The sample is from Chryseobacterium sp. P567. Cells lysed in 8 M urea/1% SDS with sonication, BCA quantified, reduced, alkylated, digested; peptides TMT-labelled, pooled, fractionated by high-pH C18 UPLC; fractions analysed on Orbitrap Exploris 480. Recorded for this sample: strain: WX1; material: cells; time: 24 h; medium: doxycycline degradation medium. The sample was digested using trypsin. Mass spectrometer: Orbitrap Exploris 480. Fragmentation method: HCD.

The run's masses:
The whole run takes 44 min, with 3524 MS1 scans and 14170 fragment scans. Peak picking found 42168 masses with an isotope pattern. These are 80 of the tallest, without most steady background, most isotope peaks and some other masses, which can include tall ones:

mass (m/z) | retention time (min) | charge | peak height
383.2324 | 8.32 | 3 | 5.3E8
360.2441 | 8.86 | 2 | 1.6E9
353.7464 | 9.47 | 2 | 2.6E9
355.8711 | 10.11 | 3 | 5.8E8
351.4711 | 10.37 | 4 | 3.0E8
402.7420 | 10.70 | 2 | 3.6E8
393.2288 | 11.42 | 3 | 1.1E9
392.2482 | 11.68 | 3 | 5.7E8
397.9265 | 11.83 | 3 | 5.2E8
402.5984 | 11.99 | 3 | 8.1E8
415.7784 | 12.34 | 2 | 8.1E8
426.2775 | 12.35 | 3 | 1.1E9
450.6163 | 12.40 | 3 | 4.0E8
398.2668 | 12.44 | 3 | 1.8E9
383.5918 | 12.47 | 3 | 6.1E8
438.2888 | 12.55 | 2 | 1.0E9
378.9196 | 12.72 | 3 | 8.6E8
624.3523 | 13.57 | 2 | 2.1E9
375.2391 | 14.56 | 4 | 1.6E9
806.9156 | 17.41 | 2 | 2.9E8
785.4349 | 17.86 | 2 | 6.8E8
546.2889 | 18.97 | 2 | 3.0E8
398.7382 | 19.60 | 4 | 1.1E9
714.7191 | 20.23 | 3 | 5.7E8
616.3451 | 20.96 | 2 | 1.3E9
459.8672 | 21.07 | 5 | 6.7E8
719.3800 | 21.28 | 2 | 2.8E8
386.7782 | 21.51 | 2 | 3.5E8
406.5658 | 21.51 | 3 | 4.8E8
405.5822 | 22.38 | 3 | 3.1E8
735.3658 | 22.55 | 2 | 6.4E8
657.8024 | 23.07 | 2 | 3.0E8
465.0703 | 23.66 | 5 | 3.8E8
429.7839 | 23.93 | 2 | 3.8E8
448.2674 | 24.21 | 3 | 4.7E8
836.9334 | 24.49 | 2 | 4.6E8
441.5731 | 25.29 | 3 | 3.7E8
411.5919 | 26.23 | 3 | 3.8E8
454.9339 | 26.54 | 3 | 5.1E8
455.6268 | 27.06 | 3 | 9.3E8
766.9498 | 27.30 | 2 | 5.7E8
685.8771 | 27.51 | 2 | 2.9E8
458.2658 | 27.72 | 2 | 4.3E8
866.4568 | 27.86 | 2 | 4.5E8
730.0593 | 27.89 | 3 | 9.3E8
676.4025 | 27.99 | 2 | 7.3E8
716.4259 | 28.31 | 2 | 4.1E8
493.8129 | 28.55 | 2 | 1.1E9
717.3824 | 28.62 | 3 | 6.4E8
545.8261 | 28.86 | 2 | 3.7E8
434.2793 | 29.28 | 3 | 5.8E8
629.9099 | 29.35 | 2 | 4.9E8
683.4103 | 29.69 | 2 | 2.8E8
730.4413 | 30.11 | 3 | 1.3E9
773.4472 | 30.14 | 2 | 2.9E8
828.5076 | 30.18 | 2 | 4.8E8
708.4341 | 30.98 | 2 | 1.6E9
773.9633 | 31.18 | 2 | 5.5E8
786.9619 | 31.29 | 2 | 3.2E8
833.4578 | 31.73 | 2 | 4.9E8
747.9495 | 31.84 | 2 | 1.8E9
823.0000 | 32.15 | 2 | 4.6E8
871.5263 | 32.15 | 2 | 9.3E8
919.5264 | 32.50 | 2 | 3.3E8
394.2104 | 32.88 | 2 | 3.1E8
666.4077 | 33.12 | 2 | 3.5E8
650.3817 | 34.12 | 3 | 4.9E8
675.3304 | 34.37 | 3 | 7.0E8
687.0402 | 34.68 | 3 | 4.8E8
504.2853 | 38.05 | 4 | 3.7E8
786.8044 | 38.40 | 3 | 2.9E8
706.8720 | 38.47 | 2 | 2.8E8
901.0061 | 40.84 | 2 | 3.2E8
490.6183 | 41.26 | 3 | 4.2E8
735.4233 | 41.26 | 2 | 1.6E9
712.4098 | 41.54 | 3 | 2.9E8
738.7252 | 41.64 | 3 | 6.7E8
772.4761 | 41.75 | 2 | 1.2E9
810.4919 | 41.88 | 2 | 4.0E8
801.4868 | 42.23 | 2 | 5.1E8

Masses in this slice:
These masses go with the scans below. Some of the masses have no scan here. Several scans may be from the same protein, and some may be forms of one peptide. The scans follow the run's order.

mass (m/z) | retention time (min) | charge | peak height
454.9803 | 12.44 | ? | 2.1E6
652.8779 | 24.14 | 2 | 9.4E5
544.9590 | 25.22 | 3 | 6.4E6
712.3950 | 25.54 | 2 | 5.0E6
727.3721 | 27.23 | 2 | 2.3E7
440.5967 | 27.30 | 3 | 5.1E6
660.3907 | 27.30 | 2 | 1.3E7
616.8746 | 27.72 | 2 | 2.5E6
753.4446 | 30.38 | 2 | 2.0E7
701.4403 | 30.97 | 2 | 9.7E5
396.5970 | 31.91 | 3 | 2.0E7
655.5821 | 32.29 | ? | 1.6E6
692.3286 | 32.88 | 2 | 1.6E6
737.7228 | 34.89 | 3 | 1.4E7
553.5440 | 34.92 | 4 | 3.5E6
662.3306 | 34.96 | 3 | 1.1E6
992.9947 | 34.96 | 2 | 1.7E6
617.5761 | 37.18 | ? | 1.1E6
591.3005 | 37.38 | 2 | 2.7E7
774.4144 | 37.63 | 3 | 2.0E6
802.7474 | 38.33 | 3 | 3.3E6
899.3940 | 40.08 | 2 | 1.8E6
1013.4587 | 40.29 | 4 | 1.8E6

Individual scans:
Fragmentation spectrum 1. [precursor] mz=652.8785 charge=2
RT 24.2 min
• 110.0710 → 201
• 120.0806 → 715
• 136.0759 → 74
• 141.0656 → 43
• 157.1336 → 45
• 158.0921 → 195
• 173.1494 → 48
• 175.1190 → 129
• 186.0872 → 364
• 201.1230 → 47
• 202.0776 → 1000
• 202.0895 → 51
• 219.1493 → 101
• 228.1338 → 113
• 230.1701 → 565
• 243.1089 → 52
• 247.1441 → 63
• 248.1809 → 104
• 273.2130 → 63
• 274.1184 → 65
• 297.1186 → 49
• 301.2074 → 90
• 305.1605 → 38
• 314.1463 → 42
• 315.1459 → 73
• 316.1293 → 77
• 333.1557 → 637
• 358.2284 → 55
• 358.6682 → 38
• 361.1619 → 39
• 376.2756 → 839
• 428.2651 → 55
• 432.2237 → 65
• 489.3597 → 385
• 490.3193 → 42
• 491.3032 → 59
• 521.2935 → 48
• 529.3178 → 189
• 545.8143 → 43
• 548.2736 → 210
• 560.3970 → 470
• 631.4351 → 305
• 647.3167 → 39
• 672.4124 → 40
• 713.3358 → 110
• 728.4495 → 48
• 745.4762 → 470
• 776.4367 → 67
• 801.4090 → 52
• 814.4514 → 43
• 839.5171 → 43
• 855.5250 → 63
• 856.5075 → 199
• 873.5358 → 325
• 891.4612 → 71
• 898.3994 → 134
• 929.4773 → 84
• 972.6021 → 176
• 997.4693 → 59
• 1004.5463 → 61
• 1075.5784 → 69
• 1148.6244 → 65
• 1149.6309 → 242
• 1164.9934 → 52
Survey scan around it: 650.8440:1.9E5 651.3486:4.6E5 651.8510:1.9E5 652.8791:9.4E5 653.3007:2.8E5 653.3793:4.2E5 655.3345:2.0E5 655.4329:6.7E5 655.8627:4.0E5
Leading candidate: (+229.16)-AIDVADDK(+229.16)
Assignment confidence: 98%
Source protein: alcohol dehydrogenase (adhP, A0A411DJ47, Chryseobacterium indologenes)
Peak labels:
y(1): 376.2756
tag ion: 230.1701
b(3): 529.3178
b(1): 301.2074
b(7): 929.4773
y(6): 891.4612
y(5): 776.4367
a(1): 273.2130
y(7): 1004.5463
y(2): 491.3032
b(6): 814.4514

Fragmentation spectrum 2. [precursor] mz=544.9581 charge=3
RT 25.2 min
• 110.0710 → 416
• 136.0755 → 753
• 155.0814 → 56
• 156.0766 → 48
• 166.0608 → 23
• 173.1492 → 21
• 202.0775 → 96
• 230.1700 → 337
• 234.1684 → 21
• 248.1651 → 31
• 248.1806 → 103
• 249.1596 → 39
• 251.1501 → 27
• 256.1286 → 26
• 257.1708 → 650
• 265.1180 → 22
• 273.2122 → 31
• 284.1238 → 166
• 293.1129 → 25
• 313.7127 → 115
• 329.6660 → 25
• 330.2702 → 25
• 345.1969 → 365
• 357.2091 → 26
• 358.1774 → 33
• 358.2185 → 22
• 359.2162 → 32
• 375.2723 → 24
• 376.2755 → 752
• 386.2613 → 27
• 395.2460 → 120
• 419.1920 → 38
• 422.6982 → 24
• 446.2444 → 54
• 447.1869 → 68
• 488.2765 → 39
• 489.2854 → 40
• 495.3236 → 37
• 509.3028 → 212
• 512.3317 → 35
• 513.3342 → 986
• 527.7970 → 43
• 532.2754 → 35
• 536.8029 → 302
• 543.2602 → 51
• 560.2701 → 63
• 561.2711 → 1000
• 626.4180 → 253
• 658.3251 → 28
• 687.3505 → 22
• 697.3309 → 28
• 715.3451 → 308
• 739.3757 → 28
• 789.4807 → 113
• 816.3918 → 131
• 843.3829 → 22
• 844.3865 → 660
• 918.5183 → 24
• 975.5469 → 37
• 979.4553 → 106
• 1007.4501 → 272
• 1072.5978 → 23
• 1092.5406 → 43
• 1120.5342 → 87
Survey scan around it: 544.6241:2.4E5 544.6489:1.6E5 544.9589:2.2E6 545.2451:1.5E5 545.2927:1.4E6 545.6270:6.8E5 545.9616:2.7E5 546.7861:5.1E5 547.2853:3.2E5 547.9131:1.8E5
Leading candidate: (+229.16)-N(+0.98)TDPGEYLHK(+229.16)
Assignment confidence: 99%
Source protein: alcohol dehydrogenase (adhP, A0A411DJ47, Chryseobacterium indologenes)
Peak labels:
b(3): 561.2711
y(2): 513.3342
Imm-Y: 136.0755
y(1): 376.2755
b(6): 844.3865
y(2) 2+: 257.1708
Imm-H: 110.0710
b(1): 345.1969
tag ion: 230.1700
b(5): 715.3451
y(7) 2+: 536.8029
b(7): 1007.4501
y(3): 626.4180
int PGE: 284.1238
a(6): 816.3918
y(4) 2+: 395.2460
y(3) 2+: 313.7127
y(4): 789.4807
a(7): 979.4553
b(8): 1120.5342
int PGEY: 447.1869
int PGEYL: 560.2701
int PG: 155.0814
b(2): 446.2444
b(3)-H2O: 543.2602
a(8): 1092.5406
y(7)-H2O 2+: 527.7970
y(6) 2+: 488.2765
y(6): 975.5469
y(2)-H2O: 495.3236
b(4): 658.3251
b(5)-H2O: 697.3309
int LH: 251.1501
int EY: 293.1129
y(5): 918.5183
y(7): 1072.5978
int EY-CO: 265.1180
a(5): 687.3505

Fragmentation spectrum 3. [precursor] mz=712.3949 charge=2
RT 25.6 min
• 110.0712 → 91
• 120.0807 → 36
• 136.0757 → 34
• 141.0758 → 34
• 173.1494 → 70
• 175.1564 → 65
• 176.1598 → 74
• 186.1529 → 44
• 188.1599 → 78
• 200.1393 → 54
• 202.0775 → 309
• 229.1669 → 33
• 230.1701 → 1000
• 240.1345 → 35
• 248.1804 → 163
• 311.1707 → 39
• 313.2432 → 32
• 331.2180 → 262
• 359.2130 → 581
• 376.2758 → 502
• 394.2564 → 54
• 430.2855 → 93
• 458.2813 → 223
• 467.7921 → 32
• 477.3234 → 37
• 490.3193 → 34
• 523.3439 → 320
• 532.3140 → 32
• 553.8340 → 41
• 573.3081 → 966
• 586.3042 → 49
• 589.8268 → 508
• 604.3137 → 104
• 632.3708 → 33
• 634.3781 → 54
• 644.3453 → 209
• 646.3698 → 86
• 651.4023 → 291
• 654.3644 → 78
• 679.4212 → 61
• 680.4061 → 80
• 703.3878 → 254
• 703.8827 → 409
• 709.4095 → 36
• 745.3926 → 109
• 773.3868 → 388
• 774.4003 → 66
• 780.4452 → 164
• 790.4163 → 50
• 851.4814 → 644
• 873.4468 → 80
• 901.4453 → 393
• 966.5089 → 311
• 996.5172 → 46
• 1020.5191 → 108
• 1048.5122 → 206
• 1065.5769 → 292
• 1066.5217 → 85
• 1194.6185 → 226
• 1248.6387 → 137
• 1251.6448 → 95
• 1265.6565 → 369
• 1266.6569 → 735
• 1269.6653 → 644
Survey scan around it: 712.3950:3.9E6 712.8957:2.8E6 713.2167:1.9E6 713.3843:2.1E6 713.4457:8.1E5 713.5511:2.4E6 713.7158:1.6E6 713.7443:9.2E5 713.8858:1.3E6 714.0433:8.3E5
Leading candidate: (+229.16)-EVN(+0.98)AEQFK(+229.16)
Assignment confidence: 99%
Source protein: Probable transcriptional regulatory protein EU348_11985 (EU348_11985, A0A411DNE0, Chryseobacterium indologenes)
Peak labels:
tag ion: 230.1701
b(3): 573.3081
y(5): 851.4814
b(1): 359.2130
y(1): 376.2758
precursor-NH3 2+: 703.8827
b(6): 901.4453
b(5): 773.3868
y(2): 523.3439
y(6): 966.5089
y(7): 1065.5769
y(3): 651.4023
a(1): 331.2180
precursor-H2O 2+: 703.3878
b(2): 458.2813
b(4): 644.3453
b(7): 1048.5122
y(4): 780.4452
a(5): 745.3926
a(7): 1020.5191
a(2): 430.2855
a(6): 873.4468
y(3)-NH3: 634.3781
Imm-F: 120.0807

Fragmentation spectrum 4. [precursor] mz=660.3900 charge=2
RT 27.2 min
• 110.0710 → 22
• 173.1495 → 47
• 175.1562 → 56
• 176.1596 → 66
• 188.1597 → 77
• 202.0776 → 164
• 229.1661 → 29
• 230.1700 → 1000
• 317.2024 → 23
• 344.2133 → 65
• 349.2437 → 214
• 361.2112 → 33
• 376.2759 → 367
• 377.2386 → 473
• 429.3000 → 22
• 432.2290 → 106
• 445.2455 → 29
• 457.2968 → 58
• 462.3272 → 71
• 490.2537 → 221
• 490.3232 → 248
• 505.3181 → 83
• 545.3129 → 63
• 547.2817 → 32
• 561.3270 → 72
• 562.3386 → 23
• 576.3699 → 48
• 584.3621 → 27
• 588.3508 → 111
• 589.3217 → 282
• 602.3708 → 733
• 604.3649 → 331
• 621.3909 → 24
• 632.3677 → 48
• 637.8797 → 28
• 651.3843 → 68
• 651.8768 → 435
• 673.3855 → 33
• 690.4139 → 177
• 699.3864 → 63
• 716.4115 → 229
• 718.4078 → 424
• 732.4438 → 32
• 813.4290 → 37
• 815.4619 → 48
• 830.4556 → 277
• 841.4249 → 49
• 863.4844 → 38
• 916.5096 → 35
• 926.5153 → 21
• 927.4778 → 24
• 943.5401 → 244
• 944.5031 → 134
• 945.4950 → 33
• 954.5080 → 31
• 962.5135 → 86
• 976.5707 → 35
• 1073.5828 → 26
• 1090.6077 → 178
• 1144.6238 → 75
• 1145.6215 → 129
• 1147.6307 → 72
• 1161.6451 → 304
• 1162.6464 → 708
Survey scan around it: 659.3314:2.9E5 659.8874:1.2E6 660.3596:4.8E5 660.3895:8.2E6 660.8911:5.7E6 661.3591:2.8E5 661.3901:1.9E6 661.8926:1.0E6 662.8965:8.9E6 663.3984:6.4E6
Leading candidate: (+229.16)-FLNNPEK(+229.16)
Assignment confidence: 99%
Source protein: Response regulator transcription factor (EU348_19485, A0A411DSD7, Chryseobacterium indologenes)
Peak labels:
tag ion: 230.1700
y(3): 602.3708
b(1): 377.2386
precursor-NH3 2+: 651.8768
b(4): 718.4078
y(1): 376.2759
b(3): 604.3649
y(5): 830.4556
b(2): 490.3232
y(6): 943.5401
y(4): 716.4115
a(1): 349.2437
a(4): 690.4139
b(6): 944.5031
y(2): 505.3181
a(2): 462.3272
precursor-H2O 2+: 651.3843
y(4)-NH3: 699.3864
a(3): 576.3699
b(5): 815.4619
y(5)-NH3: 813.4290
a(6): 916.5096
y(3)-H2O: 584.3621
b(6)-NH3: 927.4778
y(6)-NH3: 926.5153

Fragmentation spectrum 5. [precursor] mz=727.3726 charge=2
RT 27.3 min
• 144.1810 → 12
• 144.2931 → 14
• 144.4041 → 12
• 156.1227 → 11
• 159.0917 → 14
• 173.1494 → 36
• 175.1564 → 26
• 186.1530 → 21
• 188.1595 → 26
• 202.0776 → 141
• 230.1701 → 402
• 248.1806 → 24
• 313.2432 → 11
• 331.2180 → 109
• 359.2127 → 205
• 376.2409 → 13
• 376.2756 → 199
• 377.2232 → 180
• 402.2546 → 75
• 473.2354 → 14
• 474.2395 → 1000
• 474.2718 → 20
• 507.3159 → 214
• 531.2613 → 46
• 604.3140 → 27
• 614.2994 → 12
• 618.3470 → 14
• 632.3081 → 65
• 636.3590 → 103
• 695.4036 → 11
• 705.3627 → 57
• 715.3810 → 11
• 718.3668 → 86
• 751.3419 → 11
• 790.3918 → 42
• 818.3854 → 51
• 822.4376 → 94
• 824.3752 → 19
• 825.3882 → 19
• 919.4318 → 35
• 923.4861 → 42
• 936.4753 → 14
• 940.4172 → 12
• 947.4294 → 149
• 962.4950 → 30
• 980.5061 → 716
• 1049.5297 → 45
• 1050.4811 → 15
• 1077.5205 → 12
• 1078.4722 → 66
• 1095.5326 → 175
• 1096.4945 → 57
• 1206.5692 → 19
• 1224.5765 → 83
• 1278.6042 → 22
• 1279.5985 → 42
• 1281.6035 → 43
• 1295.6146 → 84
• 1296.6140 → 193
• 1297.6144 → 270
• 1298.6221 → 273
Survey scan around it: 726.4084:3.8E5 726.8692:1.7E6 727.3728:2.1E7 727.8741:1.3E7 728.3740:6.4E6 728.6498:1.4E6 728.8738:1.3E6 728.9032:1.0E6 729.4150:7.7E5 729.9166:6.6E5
Leading candidate: (+229.16)-EDGTWEMK(+229.16)
Assignment confidence: 99%
Source protein: Probable malate:quinone oxidoreductase (mqo, A0A411DPT8, Chryseobacterium indologenes) (or a close relative)
Peak labels:
b(2): 474.2395
y(6): 980.5061
tag ion: 230.1701
y(2): 507.3159
b(1): 359.2127
y(1): 376.2756
y(7): 1095.5326
b(6): 947.4294
a(1): 331.2180
y(3): 636.3590
y(4): 822.4376
precursor-H2O 2+: 718.3668
b(7): 1078.4722
b(4): 632.3081
b(5): 818.3854
b(3): 531.2613
a(5): 790.3918
y(5): 923.4861
a(6): 919.4318
y(6)-H2O: 962.4950
a(4): 604.3140
a(7): 1050.4811
Imm-W: 159.0917
y(3)-H2O: 618.3470
y(7)-H2O: 1077.5205
b(4)-H2O: 614.2994

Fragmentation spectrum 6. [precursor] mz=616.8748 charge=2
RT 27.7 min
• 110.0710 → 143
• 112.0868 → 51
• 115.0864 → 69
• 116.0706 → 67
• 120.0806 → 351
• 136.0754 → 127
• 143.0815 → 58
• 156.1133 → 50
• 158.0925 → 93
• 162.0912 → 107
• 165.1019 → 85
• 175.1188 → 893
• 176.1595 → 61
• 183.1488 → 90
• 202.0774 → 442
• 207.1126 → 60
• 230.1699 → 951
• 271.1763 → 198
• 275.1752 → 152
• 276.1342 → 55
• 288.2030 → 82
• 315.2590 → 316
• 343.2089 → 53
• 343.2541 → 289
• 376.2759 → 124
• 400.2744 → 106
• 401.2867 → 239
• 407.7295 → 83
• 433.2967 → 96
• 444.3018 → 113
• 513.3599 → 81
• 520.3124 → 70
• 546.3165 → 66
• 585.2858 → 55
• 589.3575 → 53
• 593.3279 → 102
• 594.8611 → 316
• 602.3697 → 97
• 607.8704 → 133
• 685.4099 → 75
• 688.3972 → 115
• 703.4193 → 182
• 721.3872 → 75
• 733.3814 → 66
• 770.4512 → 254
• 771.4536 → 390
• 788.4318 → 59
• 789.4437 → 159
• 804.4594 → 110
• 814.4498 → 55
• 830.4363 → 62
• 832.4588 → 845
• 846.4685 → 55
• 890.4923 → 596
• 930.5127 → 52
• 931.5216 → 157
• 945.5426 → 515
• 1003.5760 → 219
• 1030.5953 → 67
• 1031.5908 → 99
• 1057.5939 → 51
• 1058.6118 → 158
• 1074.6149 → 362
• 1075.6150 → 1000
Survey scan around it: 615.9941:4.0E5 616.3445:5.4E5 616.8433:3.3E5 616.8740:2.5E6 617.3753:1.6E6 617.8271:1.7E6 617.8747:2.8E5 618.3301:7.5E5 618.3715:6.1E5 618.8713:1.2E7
Leading candidate: (+229.16)-ITTGTELIR
Assignment confidence: 99%
Source protein: Tyrosine--tRNA ligase (tyrS, A0A411DQX1, Chryseobacterium indologenes)
Peak labels:
tag ion: 230.1699
y(1): 175.1188
b(6): 832.4588
y(8): 890.4923
b(7): 945.5426
a(1): 315.2590
b(1): 343.2541
y(3): 401.2867
y(2)-NH3: 271.1763
b(5): 703.4193
y(7): 789.4437
precursor-H2O 2+: 607.8704
y(6): 688.3972
b(2): 444.3018
a(6): 804.4594
b(4): 602.3697
y(1)-NH3: 158.0925
y(2): 288.2030
b(5)-H2O: 685.4099
b(6)-H2O: 814.4498
Imm-R-NH3: 112.0868

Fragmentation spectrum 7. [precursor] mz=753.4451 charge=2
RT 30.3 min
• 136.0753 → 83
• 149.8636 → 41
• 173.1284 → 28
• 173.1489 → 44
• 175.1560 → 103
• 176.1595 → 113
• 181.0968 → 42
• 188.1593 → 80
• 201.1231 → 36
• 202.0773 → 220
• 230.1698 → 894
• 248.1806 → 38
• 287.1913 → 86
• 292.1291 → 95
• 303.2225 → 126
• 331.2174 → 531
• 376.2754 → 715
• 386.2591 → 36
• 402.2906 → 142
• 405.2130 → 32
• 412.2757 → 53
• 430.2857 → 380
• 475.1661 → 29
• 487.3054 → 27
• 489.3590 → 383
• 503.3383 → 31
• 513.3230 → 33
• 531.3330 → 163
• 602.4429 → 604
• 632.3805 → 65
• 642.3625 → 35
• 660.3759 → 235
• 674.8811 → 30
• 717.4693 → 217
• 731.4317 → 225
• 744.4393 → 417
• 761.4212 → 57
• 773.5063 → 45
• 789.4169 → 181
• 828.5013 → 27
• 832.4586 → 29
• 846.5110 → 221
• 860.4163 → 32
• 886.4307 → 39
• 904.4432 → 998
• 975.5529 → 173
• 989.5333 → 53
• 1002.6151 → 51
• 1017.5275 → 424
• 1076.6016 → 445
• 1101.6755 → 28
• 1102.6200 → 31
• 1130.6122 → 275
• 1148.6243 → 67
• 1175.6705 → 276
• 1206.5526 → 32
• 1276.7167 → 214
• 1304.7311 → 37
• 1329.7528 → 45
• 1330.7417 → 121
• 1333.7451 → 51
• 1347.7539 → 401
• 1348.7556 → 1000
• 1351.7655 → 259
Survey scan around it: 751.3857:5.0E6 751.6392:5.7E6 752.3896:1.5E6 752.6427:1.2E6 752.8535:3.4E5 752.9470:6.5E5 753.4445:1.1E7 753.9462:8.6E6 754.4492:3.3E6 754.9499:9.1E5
Leading candidate: YQIVTQGNLLK(+229.16)
Assignment confidence: 60%
Source protein: NADAR family protein (EU348_19255, A0A411DS55, Chryseobacterium indologenes), if the peptide is right
Peak labels:
b(8): 904.4432
tag ion: 230.1698
y(1): 376.2754
y(3): 602.4429
b(9): 1017.5275
precursor-H2O 2+: 744.4393
y(2): 489.3590
b(10): 1130.6122
b(2): 292.1291
Imm-Y: 136.0753
a(9): 989.5333
y(7): 1002.6151
y(5): 773.5063
b(3): 405.2130
a(10): 1102.6200
y(8): 1101.6755

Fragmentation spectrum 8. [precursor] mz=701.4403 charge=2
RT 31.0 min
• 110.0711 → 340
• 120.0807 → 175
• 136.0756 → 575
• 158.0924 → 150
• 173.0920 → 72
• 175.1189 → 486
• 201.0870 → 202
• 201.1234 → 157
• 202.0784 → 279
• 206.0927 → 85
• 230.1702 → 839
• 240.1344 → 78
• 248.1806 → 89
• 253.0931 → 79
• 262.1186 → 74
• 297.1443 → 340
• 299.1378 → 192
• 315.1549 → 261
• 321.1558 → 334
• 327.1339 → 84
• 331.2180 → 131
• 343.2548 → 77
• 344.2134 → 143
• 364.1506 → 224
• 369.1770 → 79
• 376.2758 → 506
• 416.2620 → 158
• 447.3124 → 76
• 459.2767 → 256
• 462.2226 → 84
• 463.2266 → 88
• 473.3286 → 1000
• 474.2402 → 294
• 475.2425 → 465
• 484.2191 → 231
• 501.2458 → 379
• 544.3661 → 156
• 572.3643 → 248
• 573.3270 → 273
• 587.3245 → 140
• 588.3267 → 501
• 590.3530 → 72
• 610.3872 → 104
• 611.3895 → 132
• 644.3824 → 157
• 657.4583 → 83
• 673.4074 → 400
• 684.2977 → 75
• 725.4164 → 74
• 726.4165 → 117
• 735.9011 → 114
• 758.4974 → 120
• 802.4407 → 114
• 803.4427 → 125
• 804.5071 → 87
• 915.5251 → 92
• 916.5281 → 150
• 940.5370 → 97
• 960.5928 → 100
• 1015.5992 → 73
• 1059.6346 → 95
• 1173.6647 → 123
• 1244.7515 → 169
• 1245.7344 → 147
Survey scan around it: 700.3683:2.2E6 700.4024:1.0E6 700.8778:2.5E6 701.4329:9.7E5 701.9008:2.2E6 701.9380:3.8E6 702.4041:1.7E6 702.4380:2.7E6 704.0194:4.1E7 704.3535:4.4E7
Leading candidate: (+229.16)-ISVN(+0.98)TPIAK(+229.16)
Assignment confidence: 65%
Source protein: Transcription elongation factor GreA (greA, A0A411DSR2, Chryseobacterium indologenes), if the peptide is right
Peak labels:
tag ion: 230.1702
y(1): 376.2758
b(4): 644.3824
y(5): 758.4974
y(8): 1059.6346
b(1): 343.2548
y(2): 447.3124

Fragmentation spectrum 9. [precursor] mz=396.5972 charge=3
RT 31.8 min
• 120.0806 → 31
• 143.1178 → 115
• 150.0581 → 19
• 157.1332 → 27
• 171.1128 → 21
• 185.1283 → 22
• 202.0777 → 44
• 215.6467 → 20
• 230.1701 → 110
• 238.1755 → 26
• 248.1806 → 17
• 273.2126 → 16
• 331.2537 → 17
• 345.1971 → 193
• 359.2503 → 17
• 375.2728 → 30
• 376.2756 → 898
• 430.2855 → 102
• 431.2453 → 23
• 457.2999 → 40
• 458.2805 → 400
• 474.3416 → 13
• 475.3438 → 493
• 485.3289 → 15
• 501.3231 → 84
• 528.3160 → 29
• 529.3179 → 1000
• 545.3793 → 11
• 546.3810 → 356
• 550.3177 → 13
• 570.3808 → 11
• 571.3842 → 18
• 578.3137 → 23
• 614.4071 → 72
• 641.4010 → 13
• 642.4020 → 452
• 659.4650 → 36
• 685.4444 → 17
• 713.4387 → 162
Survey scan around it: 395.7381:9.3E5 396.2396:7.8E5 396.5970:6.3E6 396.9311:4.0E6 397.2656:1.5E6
Leading candidate: (+229.16)-DIALAVK(+229.16)
Assignment confidence: 90%
Also possible: (+229.16)-DIAIAVK(+229.16) (10%)
Source protein: Probable transcriptional regulatory protein EU348_11985 (EU348_11985, A0A411DNE0, Chryseobacterium indologenes)
Peak labels for the leading candidate:
b(3): 529.3179
y(1): 376.2756
y(2): 475.3438
b(4): 642.4020
b(2): 458.2805
y(3): 546.3810
b(1): 345.1971
b(5): 713.4387
int AV-CO: 143.1178
tag ion: 230.1701
a(2): 430.2855
a(3): 501.3231
a(4): 614.4071
y(4): 659.4650
int IA-CO: 157.1332
y(2) 2+: 238.1755
int IA: 185.1283
int AV: 171.1128
y(1)-NH3: 359.2503
a(5): 685.4444

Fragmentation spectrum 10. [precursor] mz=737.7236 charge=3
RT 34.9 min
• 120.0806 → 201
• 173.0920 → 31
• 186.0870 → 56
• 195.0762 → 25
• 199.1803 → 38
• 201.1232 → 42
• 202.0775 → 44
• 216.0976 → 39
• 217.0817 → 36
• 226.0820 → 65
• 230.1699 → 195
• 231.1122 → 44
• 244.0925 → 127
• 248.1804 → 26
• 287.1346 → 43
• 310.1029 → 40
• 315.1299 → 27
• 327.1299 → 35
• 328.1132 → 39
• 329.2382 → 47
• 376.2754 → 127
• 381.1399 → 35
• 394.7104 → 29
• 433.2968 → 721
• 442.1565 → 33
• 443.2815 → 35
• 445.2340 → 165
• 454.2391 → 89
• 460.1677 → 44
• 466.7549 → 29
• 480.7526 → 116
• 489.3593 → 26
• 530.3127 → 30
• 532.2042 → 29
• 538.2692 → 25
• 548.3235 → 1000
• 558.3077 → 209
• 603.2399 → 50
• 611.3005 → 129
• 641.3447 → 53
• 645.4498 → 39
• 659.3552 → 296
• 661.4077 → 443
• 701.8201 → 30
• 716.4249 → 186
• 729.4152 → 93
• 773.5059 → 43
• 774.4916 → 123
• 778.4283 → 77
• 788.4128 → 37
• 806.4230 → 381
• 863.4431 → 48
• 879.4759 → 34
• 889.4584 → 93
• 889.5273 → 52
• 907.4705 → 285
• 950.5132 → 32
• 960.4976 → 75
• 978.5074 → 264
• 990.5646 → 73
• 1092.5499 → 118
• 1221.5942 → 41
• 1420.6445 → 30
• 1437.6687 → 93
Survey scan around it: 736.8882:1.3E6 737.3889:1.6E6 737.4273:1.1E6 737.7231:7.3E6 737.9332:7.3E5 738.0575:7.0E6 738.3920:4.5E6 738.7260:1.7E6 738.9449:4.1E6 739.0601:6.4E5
Leading candidate: (+229.16)-VNDTFTANETDLIDGK(+229.16)
Assignment confidence: 99%
Source protein: Tyrosine--tRNA ligase (tyrS, A0A411DQX1, Chryseobacterium indologenes)
Peak labels:
y(3): 548.3235
y(2): 433.2968
y(4): 661.4077
b(5): 806.4230
b(4): 659.3552
b(6): 907.4705
b(7): 978.5074
b(3): 558.3077
Imm-F: 120.0806
tag ion: 230.1699
y(1): 376.2754
int NE: 244.0925
y(5): 774.4916
b(8): 1092.5499
b(11): 1437.6687
b(6)-H2O: 889.4584
a(5): 778.4283
b(7)-H2O: 960.4976
y(7): 990.5646
int NE-H2O: 226.0820
int AN: 186.0870
b(4)-H2O: 641.3447
b(1): 329.2382
int NETD: 460.1677
int TAN: 287.1346
b(9): 1221.5942
int NE-CO: 216.0976
b(5)-H2O: 788.4128
int DT: 217.0817
b(2): 443.2815
a(6): 879.4759
a(7): 950.5132
int TA: 173.0920
a(3): 530.3127
b(11)-NH3: 1420.6445
int ANE: 315.1299

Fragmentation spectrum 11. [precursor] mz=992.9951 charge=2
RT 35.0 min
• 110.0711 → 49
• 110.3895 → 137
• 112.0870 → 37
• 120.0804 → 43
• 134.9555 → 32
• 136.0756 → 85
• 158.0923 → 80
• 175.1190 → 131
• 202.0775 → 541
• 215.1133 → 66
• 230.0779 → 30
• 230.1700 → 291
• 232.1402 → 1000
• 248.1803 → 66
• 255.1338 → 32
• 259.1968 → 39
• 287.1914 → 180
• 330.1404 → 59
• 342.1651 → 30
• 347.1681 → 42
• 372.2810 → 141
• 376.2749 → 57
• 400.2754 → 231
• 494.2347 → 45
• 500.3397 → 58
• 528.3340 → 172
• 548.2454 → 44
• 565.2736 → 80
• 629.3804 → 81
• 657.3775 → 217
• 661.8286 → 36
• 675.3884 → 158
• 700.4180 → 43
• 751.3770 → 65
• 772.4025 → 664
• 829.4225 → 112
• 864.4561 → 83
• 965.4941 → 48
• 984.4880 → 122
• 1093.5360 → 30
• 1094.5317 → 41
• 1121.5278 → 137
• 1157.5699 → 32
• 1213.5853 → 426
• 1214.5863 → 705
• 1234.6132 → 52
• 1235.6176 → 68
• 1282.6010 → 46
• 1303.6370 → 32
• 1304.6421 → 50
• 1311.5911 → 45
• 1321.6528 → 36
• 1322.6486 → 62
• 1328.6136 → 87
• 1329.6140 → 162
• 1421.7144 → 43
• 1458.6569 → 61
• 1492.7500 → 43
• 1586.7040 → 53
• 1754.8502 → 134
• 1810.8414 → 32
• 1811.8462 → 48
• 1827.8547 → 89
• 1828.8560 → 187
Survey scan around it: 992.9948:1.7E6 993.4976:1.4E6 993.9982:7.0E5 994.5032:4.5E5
Leading candidate: (+229.16)-GLQEN(+0.98)GYEISVAFDGR
Assignment confidence: 99%
Source protein: Response regulator transcription factor (EU348_19485, A0A411DSD7, Chryseobacterium indologenes)
Peak labels:
y(2): 232.1402
b(5): 772.4025
y(11): 1213.5853
tag ion: 230.1700
b(2): 400.2754
b(4): 657.3775
b(1): 287.1914
b(3): 528.3340
a(2): 372.2810
b(8): 1121.5278
y(1): 175.1190
precursor-NH3 2+: 984.4880
b(6): 829.4225
y(12): 1328.6136
Imm-Y: 136.0756
y(8): 864.4561
a(4): 629.3804
y(5): 565.2736
y(1)-NH3: 158.0923
b(9) M+1: 1235.6176
y(2)-NH3: 215.1133
y(7): 751.3770
y(3)-NH3: 330.1404
a(3): 500.3397
b(9): 1234.6132
y(12)-NH3: 1311.5911
y(4): 494.2347
y(5)-NH3: 548.2454
Imm-F: 120.0804
y(3): 347.1681
a(8) M+1: 1094.5317
a(1): 259.1968
Imm-R-NH3: 112.0870
b(10): 1321.6528
b(10)-H2O: 1303.6370
a(8): 1093.5360

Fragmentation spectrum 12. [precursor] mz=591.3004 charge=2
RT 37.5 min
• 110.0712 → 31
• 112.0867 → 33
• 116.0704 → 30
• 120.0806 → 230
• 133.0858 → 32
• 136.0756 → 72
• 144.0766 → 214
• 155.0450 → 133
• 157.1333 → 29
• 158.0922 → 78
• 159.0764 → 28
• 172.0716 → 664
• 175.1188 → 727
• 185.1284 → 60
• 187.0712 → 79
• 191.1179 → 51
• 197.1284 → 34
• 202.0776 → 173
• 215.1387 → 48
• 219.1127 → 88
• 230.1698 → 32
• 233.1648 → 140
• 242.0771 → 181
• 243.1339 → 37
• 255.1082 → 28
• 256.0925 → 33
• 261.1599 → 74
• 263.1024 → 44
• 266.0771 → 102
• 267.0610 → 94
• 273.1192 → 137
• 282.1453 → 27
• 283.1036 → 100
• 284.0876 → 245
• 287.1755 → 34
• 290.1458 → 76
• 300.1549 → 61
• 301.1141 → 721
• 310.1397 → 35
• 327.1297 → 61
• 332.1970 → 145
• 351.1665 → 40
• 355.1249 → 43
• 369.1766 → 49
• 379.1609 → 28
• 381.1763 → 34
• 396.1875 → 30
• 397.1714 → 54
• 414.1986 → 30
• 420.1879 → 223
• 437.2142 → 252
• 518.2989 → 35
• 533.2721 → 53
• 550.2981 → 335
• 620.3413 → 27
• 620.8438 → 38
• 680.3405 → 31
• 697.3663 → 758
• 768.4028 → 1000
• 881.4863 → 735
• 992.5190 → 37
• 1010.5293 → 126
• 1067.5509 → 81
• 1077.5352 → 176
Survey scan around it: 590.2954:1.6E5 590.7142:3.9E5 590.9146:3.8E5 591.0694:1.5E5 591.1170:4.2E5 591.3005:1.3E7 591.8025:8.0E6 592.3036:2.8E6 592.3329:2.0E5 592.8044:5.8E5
Leading candidate: NGELAFIFDR
Assignment confidence: 99%
Source protein: Probable transcriptional regulatory protein EU348_11985 (EU348_11985, A0A411DNE0, Chryseobacterium indologenes)
Peak labels:
y(6): 768.4028
y(5): 697.3663
y(7): 881.4863
y(1): 175.1188
b(3): 301.1141
b(2): 172.0716
y(4): 550.2981
y(3): 437.2142
b(3)-NH3: 284.0876
Imm-F: 120.0806
y(3)-NH3: 420.1879
a(2): 144.0766
int LAF: 332.1970
int FI-CO: 233.1648
a(3): 273.1192
b(2)-NH3: 155.0450
y(8): 1010.5293
b(3)-H2O: 283.1036
int AF: 219.1127
y(9): 1067.5509
int GE: 187.0712
y(1)-NH3: 158.0922
y(2): 290.1458
int FI: 261.1599
int GEL: 300.1549
int LA: 185.1284
b(4)-NH3: 397.1714
y(4)-NH3: 533.2721
int AF-CO: 191.1179
int EL-CO: 215.1387
int FD: 263.1024
y(8)-H2O: 992.5190
int EL: 243.1339
Imm-R-NH3: 112.0867
y(5)-NH3: 680.3405
b(4)-H2O: 396.1875
b(4): 414.1986
int LA-CO: 157.1333
int GE-CO: 159.0764
int GEL-H2O: 282.1453

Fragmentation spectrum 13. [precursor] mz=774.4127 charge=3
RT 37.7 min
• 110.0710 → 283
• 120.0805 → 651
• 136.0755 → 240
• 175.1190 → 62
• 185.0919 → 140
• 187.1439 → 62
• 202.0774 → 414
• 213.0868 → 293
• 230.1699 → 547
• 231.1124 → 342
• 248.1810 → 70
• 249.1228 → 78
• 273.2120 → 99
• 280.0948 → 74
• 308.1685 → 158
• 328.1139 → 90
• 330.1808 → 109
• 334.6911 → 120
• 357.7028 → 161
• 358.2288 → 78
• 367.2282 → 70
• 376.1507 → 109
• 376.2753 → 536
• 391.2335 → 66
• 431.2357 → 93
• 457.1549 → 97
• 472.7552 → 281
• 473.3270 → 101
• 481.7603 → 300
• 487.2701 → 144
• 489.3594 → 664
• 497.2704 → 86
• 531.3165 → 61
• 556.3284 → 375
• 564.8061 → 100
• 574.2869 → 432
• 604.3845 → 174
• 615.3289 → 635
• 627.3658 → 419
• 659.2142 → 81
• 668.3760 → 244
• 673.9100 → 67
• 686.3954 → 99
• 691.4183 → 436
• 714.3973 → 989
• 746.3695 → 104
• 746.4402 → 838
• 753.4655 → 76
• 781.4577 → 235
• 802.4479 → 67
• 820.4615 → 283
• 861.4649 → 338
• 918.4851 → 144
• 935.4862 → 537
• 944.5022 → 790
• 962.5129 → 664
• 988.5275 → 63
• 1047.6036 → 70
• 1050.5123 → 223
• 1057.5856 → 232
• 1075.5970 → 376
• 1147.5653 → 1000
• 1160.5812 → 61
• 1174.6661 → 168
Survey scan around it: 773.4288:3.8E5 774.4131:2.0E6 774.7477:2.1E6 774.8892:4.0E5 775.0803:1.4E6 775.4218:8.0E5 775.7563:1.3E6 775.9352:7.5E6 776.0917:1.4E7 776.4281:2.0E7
Leading candidate: (+229.16)-QEQVFTLVPDN(+0.98)ESDLK(+229.16)
Assignment confidence: 99%
Source protein: Transcription elongation factor GreA (greA, A0A411DSR2, Chryseobacterium indologenes)
Peak labels:
y(8): 1147.5653
b(4): 714.3973
b(6)-H2O: 944.5022
b(6): 962.5129
y(2): 489.3594
Imm-F: 120.0805
b(3): 615.3289
tag ion: 230.1699
y(6): 935.4862
y(1): 376.2753
y(4): 691.4183
y(8) 2+: 574.2869
b(7): 1075.5970
int FT-H2O: 231.1124
b(5): 861.4649
int PD: 213.0868
y(5): 820.4615
b(7)-H2O: 1057.5856
y(7): 1050.5123
y(3): 604.3845
b(8): 1174.6661
b(2): 487.2701
int PD-CO: 185.0919
int PDN(+0.98)E: 457.1549
int PDN(+0.98): 328.1139
int PDN(+0.98)ESD: 659.2142
int FT: 249.1228
b(1): 358.2288
a(7): 1047.6036
y(5)-H2O: 802.4479

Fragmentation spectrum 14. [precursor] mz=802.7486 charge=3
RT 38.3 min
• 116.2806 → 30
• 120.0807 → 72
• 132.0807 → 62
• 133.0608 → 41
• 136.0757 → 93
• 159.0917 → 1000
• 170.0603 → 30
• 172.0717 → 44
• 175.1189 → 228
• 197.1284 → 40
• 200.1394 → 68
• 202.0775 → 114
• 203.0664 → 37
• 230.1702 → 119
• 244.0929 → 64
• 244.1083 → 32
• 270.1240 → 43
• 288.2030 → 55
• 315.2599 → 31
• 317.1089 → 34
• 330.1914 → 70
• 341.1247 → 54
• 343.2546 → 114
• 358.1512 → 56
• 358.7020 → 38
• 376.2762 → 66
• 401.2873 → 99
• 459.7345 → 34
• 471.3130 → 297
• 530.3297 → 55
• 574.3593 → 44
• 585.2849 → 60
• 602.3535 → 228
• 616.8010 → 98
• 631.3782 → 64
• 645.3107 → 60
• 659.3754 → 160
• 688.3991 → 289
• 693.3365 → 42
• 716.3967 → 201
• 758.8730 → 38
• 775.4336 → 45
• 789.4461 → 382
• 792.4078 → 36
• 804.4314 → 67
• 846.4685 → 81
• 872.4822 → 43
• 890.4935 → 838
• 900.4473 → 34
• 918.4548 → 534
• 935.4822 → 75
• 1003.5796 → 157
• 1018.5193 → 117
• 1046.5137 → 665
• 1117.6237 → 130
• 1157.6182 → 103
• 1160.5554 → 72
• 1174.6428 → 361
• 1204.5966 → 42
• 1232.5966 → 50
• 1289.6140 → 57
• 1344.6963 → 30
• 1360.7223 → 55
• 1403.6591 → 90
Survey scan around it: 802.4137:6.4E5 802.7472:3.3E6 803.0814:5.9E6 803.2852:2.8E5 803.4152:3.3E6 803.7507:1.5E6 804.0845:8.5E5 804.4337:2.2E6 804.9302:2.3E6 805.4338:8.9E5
Compared with scan 6, the neutral mass is about 1173.49 Da heavier. Shared peaks include that scan's b(1), y(1), y(2), y(3), y(6), y(7) and y(8).
Leading candidate: (+229.16)-LQMGGSDQWGNITTGTELIR
Assignment confidence: 99%
Source protein: Tyrosine--tRNA ligase (tyrS, A0A411DQX1, Chryseobacterium indologenes)
Peak labels:
Imm-W: 159.0917
y(8): 890.4935
b(8): 1046.5137
b(7): 918.4548
y(7): 789.4461
y(11): 1174.6428
b(2): 471.3130
y(6): 688.3991
b(3): 602.3535
y(1): 175.1189
b(5): 716.3967
b(4): 659.3754
y(9): 1003.5796
y(10): 1117.6237
tag ion: 230.1702
a(8): 1018.5193
b(1): 343.2546
y(11)-NH3: 1157.6182
y(3): 401.2873
b(11): 1403.6591
int DQ: 244.0929
y(5): 631.3782
b(10): 1289.6140
int WGN: 358.1512
y(12): 1360.7223
y(4): 530.3297
y(2): 288.2030
b(9): 1232.5966
a(3): 574.3593
int GN: 172.0717
y(8)-H2O: 872.4822
a(9): 1204.5966
int SD: 203.0664
int GGSD: 317.1089
b(7)-H2O: 900.4473
int WG: 244.1083
a(1): 315.2599

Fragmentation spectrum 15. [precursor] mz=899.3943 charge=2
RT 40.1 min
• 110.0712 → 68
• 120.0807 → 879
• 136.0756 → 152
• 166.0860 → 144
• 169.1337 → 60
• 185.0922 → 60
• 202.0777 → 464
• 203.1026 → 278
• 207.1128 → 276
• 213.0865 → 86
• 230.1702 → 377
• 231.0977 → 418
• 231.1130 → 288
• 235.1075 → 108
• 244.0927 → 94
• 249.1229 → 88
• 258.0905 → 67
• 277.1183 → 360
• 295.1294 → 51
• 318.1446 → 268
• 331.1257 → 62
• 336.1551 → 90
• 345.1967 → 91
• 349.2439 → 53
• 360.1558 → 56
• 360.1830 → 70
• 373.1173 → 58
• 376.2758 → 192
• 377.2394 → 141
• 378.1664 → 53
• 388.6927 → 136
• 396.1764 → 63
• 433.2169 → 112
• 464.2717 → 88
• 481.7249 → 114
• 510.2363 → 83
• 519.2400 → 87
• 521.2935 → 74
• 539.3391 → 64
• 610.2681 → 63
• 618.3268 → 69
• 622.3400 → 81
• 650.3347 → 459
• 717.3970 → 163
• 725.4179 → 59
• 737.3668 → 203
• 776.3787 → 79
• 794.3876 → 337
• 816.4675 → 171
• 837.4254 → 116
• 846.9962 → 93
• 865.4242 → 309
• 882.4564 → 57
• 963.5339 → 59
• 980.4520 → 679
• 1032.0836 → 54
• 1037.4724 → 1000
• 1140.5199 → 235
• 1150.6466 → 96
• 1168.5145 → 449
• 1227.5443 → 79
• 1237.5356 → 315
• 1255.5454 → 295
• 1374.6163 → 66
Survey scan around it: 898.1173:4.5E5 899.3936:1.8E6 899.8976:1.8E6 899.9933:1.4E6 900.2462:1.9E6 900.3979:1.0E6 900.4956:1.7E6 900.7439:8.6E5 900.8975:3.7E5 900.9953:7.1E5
Leading candidate: (+229.16)-FSGESGADGMSFTEF
Assignment confidence: 99%
Source protein: Tyrosine--tRNA ligase (tyrS, A0A411DQX1, Chryseobacterium indologenes)
Peak labels:
b(9): 1037.4724
Imm-F: 120.0807
b(8): 980.4520
b(4): 650.3347
b(10): 1168.5145
int TE: 231.0977
tag ion: 230.1702
y(2)-H2O: 277.1183
b(6): 794.3876
b(11)-H2O: 1237.5356
b(7): 865.4242
b(11): 1255.5454
int FT-H2O: 231.1130
int TE-CO: 203.1026
int SF-CO: 207.1128
int SFT-H2O: 318.1446
a(10): 1140.5199
b(5): 737.3668
y(1): 166.0860
b(1): 377.2394
a(7): 837.4254
int SF: 235.1075
int GAD: 244.0927
int SFT: 336.1551
b(2): 464.2717
int FT: 249.1229
int TE-H2O: 213.0865
a(4): 622.3400
a(11): 1227.5443
b(6)-H2O: 776.3787
b(3): 521.2935
y(3): 396.1764
int GESG: 331.1257
a(1): 349.2439
y(3)-H2O: 378.1664
y(2): 295.1294

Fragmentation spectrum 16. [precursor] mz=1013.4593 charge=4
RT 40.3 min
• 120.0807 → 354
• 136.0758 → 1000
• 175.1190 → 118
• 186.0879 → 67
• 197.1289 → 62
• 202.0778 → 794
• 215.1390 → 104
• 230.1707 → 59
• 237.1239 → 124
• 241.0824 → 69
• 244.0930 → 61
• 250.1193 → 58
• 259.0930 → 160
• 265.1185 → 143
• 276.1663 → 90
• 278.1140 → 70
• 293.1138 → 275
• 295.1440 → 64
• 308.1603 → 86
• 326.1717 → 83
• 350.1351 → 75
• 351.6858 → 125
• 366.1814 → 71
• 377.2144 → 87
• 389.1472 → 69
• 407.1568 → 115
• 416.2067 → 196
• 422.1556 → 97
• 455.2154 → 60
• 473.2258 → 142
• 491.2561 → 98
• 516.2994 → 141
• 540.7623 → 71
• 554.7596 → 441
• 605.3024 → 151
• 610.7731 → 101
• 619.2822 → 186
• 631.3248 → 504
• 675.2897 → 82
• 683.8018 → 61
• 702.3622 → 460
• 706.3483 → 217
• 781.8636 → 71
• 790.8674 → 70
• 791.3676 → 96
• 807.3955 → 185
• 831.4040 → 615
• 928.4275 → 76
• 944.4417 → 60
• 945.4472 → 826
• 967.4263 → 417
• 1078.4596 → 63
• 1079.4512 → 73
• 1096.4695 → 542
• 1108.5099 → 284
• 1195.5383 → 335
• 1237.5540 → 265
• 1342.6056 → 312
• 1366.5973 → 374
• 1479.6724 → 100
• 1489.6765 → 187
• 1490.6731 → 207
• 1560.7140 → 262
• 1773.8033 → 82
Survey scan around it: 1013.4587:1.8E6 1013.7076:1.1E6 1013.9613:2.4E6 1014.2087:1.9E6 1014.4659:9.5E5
Leading candidate: (+229.16)-ASGADAENYEEITYEGYGQGGVAFFVEC(+57.02)TTNNTTR
Assignment confidence: 99%
Source protein: Probable transcriptional regulatory protein EU348_11985 (EU348_11985, A0A411DNE0, Chryseobacterium indologenes)
Peak labels:
Imm-Y: 136.0758
b(8): 945.4472
b(7): 831.4040
y(9): 1096.4695
b(5): 631.3248
b(6): 702.3622
y(8): 967.4263
b(11): 1366.5973
Imm-F: 120.0807
y(10): 1195.5383
y(11): 1342.6056
b(9): 1108.5099
int YE: 293.1138
b(10): 1237.5540
y(13): 1560.7140
y(6): 706.3483
y(12) M+1: 1490.6731
y(12): 1489.6765
y(7): 807.3955
int EE: 259.0930
y(5): 605.3024
int TY: 265.1185
int EEIT: 473.2258
b(4): 516.2994
y(4)-H2O 2+: 237.1239
y(1): 175.1190
int ENY: 407.1568
int IT: 215.1390
b(12): 1479.6724
y(4): 491.2561
int YEE: 422.1556
y(2): 276.1663
y(3): 377.2144
b(8)-NH3: 928.4275
int YEG: 350.1351
y(9)-NH3: 1079.4512
int AFF: 366.1814
int NY: 278.1140
int VEC(+57.02): 389.1472
int EE-H2O: 241.0824
int GQ: 186.0879
int FF: 295.1440
y(9)-H2O: 1078.4596
int IT-H2O: 197.1289
int EN: 244.0930
tag ion: 230.1707
int NY-CO: 250.1193

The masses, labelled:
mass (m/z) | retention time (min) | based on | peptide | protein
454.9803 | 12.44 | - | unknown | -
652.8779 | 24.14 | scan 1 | (+229.16)-AIDVADDK(+229.16) | adhP
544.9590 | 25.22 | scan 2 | (+229.16)-N(+0.98)TDPGEYLHK(+229.16) | adhP
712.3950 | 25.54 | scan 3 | (+229.16)-EVN(+0.98)AEQFK(+229.16) | Probable transcriptional regulatory protein EU348_11985 (A0A411DNE0)
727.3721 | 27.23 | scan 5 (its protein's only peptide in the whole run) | (+229.16)-EDGTWEMK(+229.16) | mqo (or a close relative) (rests on one peptide)
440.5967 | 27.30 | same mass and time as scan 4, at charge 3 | (+229.16)-FLNNPEK(+229.16) | Response regulator transcription factor (A0A411DSD7)
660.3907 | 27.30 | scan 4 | (+229.16)-FLNNPEK(+229.16) | Response regulator transcription factor (A0A411DSD7)
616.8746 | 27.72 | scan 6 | (+229.16)-ITTGTELIR | tyrS
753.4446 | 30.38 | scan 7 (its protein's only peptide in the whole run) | YQIVTQGNLLK(+229.16) (uncertain) | NADAR family protein (A0A411DS55), if the peptide is right (rests on one peptide)
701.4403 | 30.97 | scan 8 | (+229.16)-ISVN(+0.98)TPIAK(+229.16) (uncertain) | greA, if the peptide is right
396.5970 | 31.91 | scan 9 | (+229.16)-DIALAVK(+229.16) | Probable transcriptional regulatory protein EU348_11985 (A0A411DNE0)
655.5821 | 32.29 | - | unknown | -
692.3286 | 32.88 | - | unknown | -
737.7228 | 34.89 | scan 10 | (+229.16)-VNDTFTANETDLIDGK(+229.16) | tyrS
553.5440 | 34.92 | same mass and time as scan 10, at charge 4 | (+229.16)-VNDTFTANETDLIDGK(+229.16) | tyrS
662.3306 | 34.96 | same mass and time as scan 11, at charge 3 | (+229.16)-GLQEN(+0.98)GYEISVAFDGR | Response regulator transcription factor (A0A411DSD7)
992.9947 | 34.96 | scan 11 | (+229.16)-GLQEN(+0.98)GYEISVAFDGR | Response regulator transcription factor (A0A411DSD7)
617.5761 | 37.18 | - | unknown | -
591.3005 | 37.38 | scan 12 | NGELAFIFDR | Probable transcriptional regulatory protein EU348_11985 (A0A411DNE0)
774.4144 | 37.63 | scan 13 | (+229.16)-QEQVFTLVPDN(+0.98)ESDLK(+229.16) | greA
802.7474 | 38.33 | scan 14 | (+229.16)-LQMGGSDQWGNITTGTELIR | tyrS
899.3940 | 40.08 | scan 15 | (+229.16)-FSGESGADGMSFTEF | tyrS
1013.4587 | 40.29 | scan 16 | (+229.16)-ASGADAENYEEITYEGYGQGGVAFFVEC(+57.02)TTNNTTR | Probable transcriptional regulatory protein EU348_11985 (A0A411DNE0)

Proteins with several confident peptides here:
- Scans 1 and 2: 2 peptides of alcohol dehydrogenase (adhP, A0A411DJ47, Chryseobacterium indologenes). These scans cover residues 197-204 and 221-230 of its 344 residues.
- Scans 3, 9, 12 and 16: 4 peptides of Probable transcriptional regulatory protein EU348_11985 (EU348_11985, A0A411DNE0, Chryseobacterium indologenes). These scans cover residues 29-35, 71-105, 124-133 and 207-214 of its 246 residues.
- Scans 4 and 11: 2 peptides of Response regulator transcription factor (EU348_19485, A0A411DSD7, Chryseobacterium indologenes). These scans cover residues 20-35 and 173-179 of its 235 residues.
- Scans 6, 10, 14 and 15: 4 peptides of Tyrosine--tRNA ligase (tyrS, A0A411DQX1, Chryseobacterium indologenes). These scans cover residues 158-172, 193-212 and 399-414 of its 431 residues.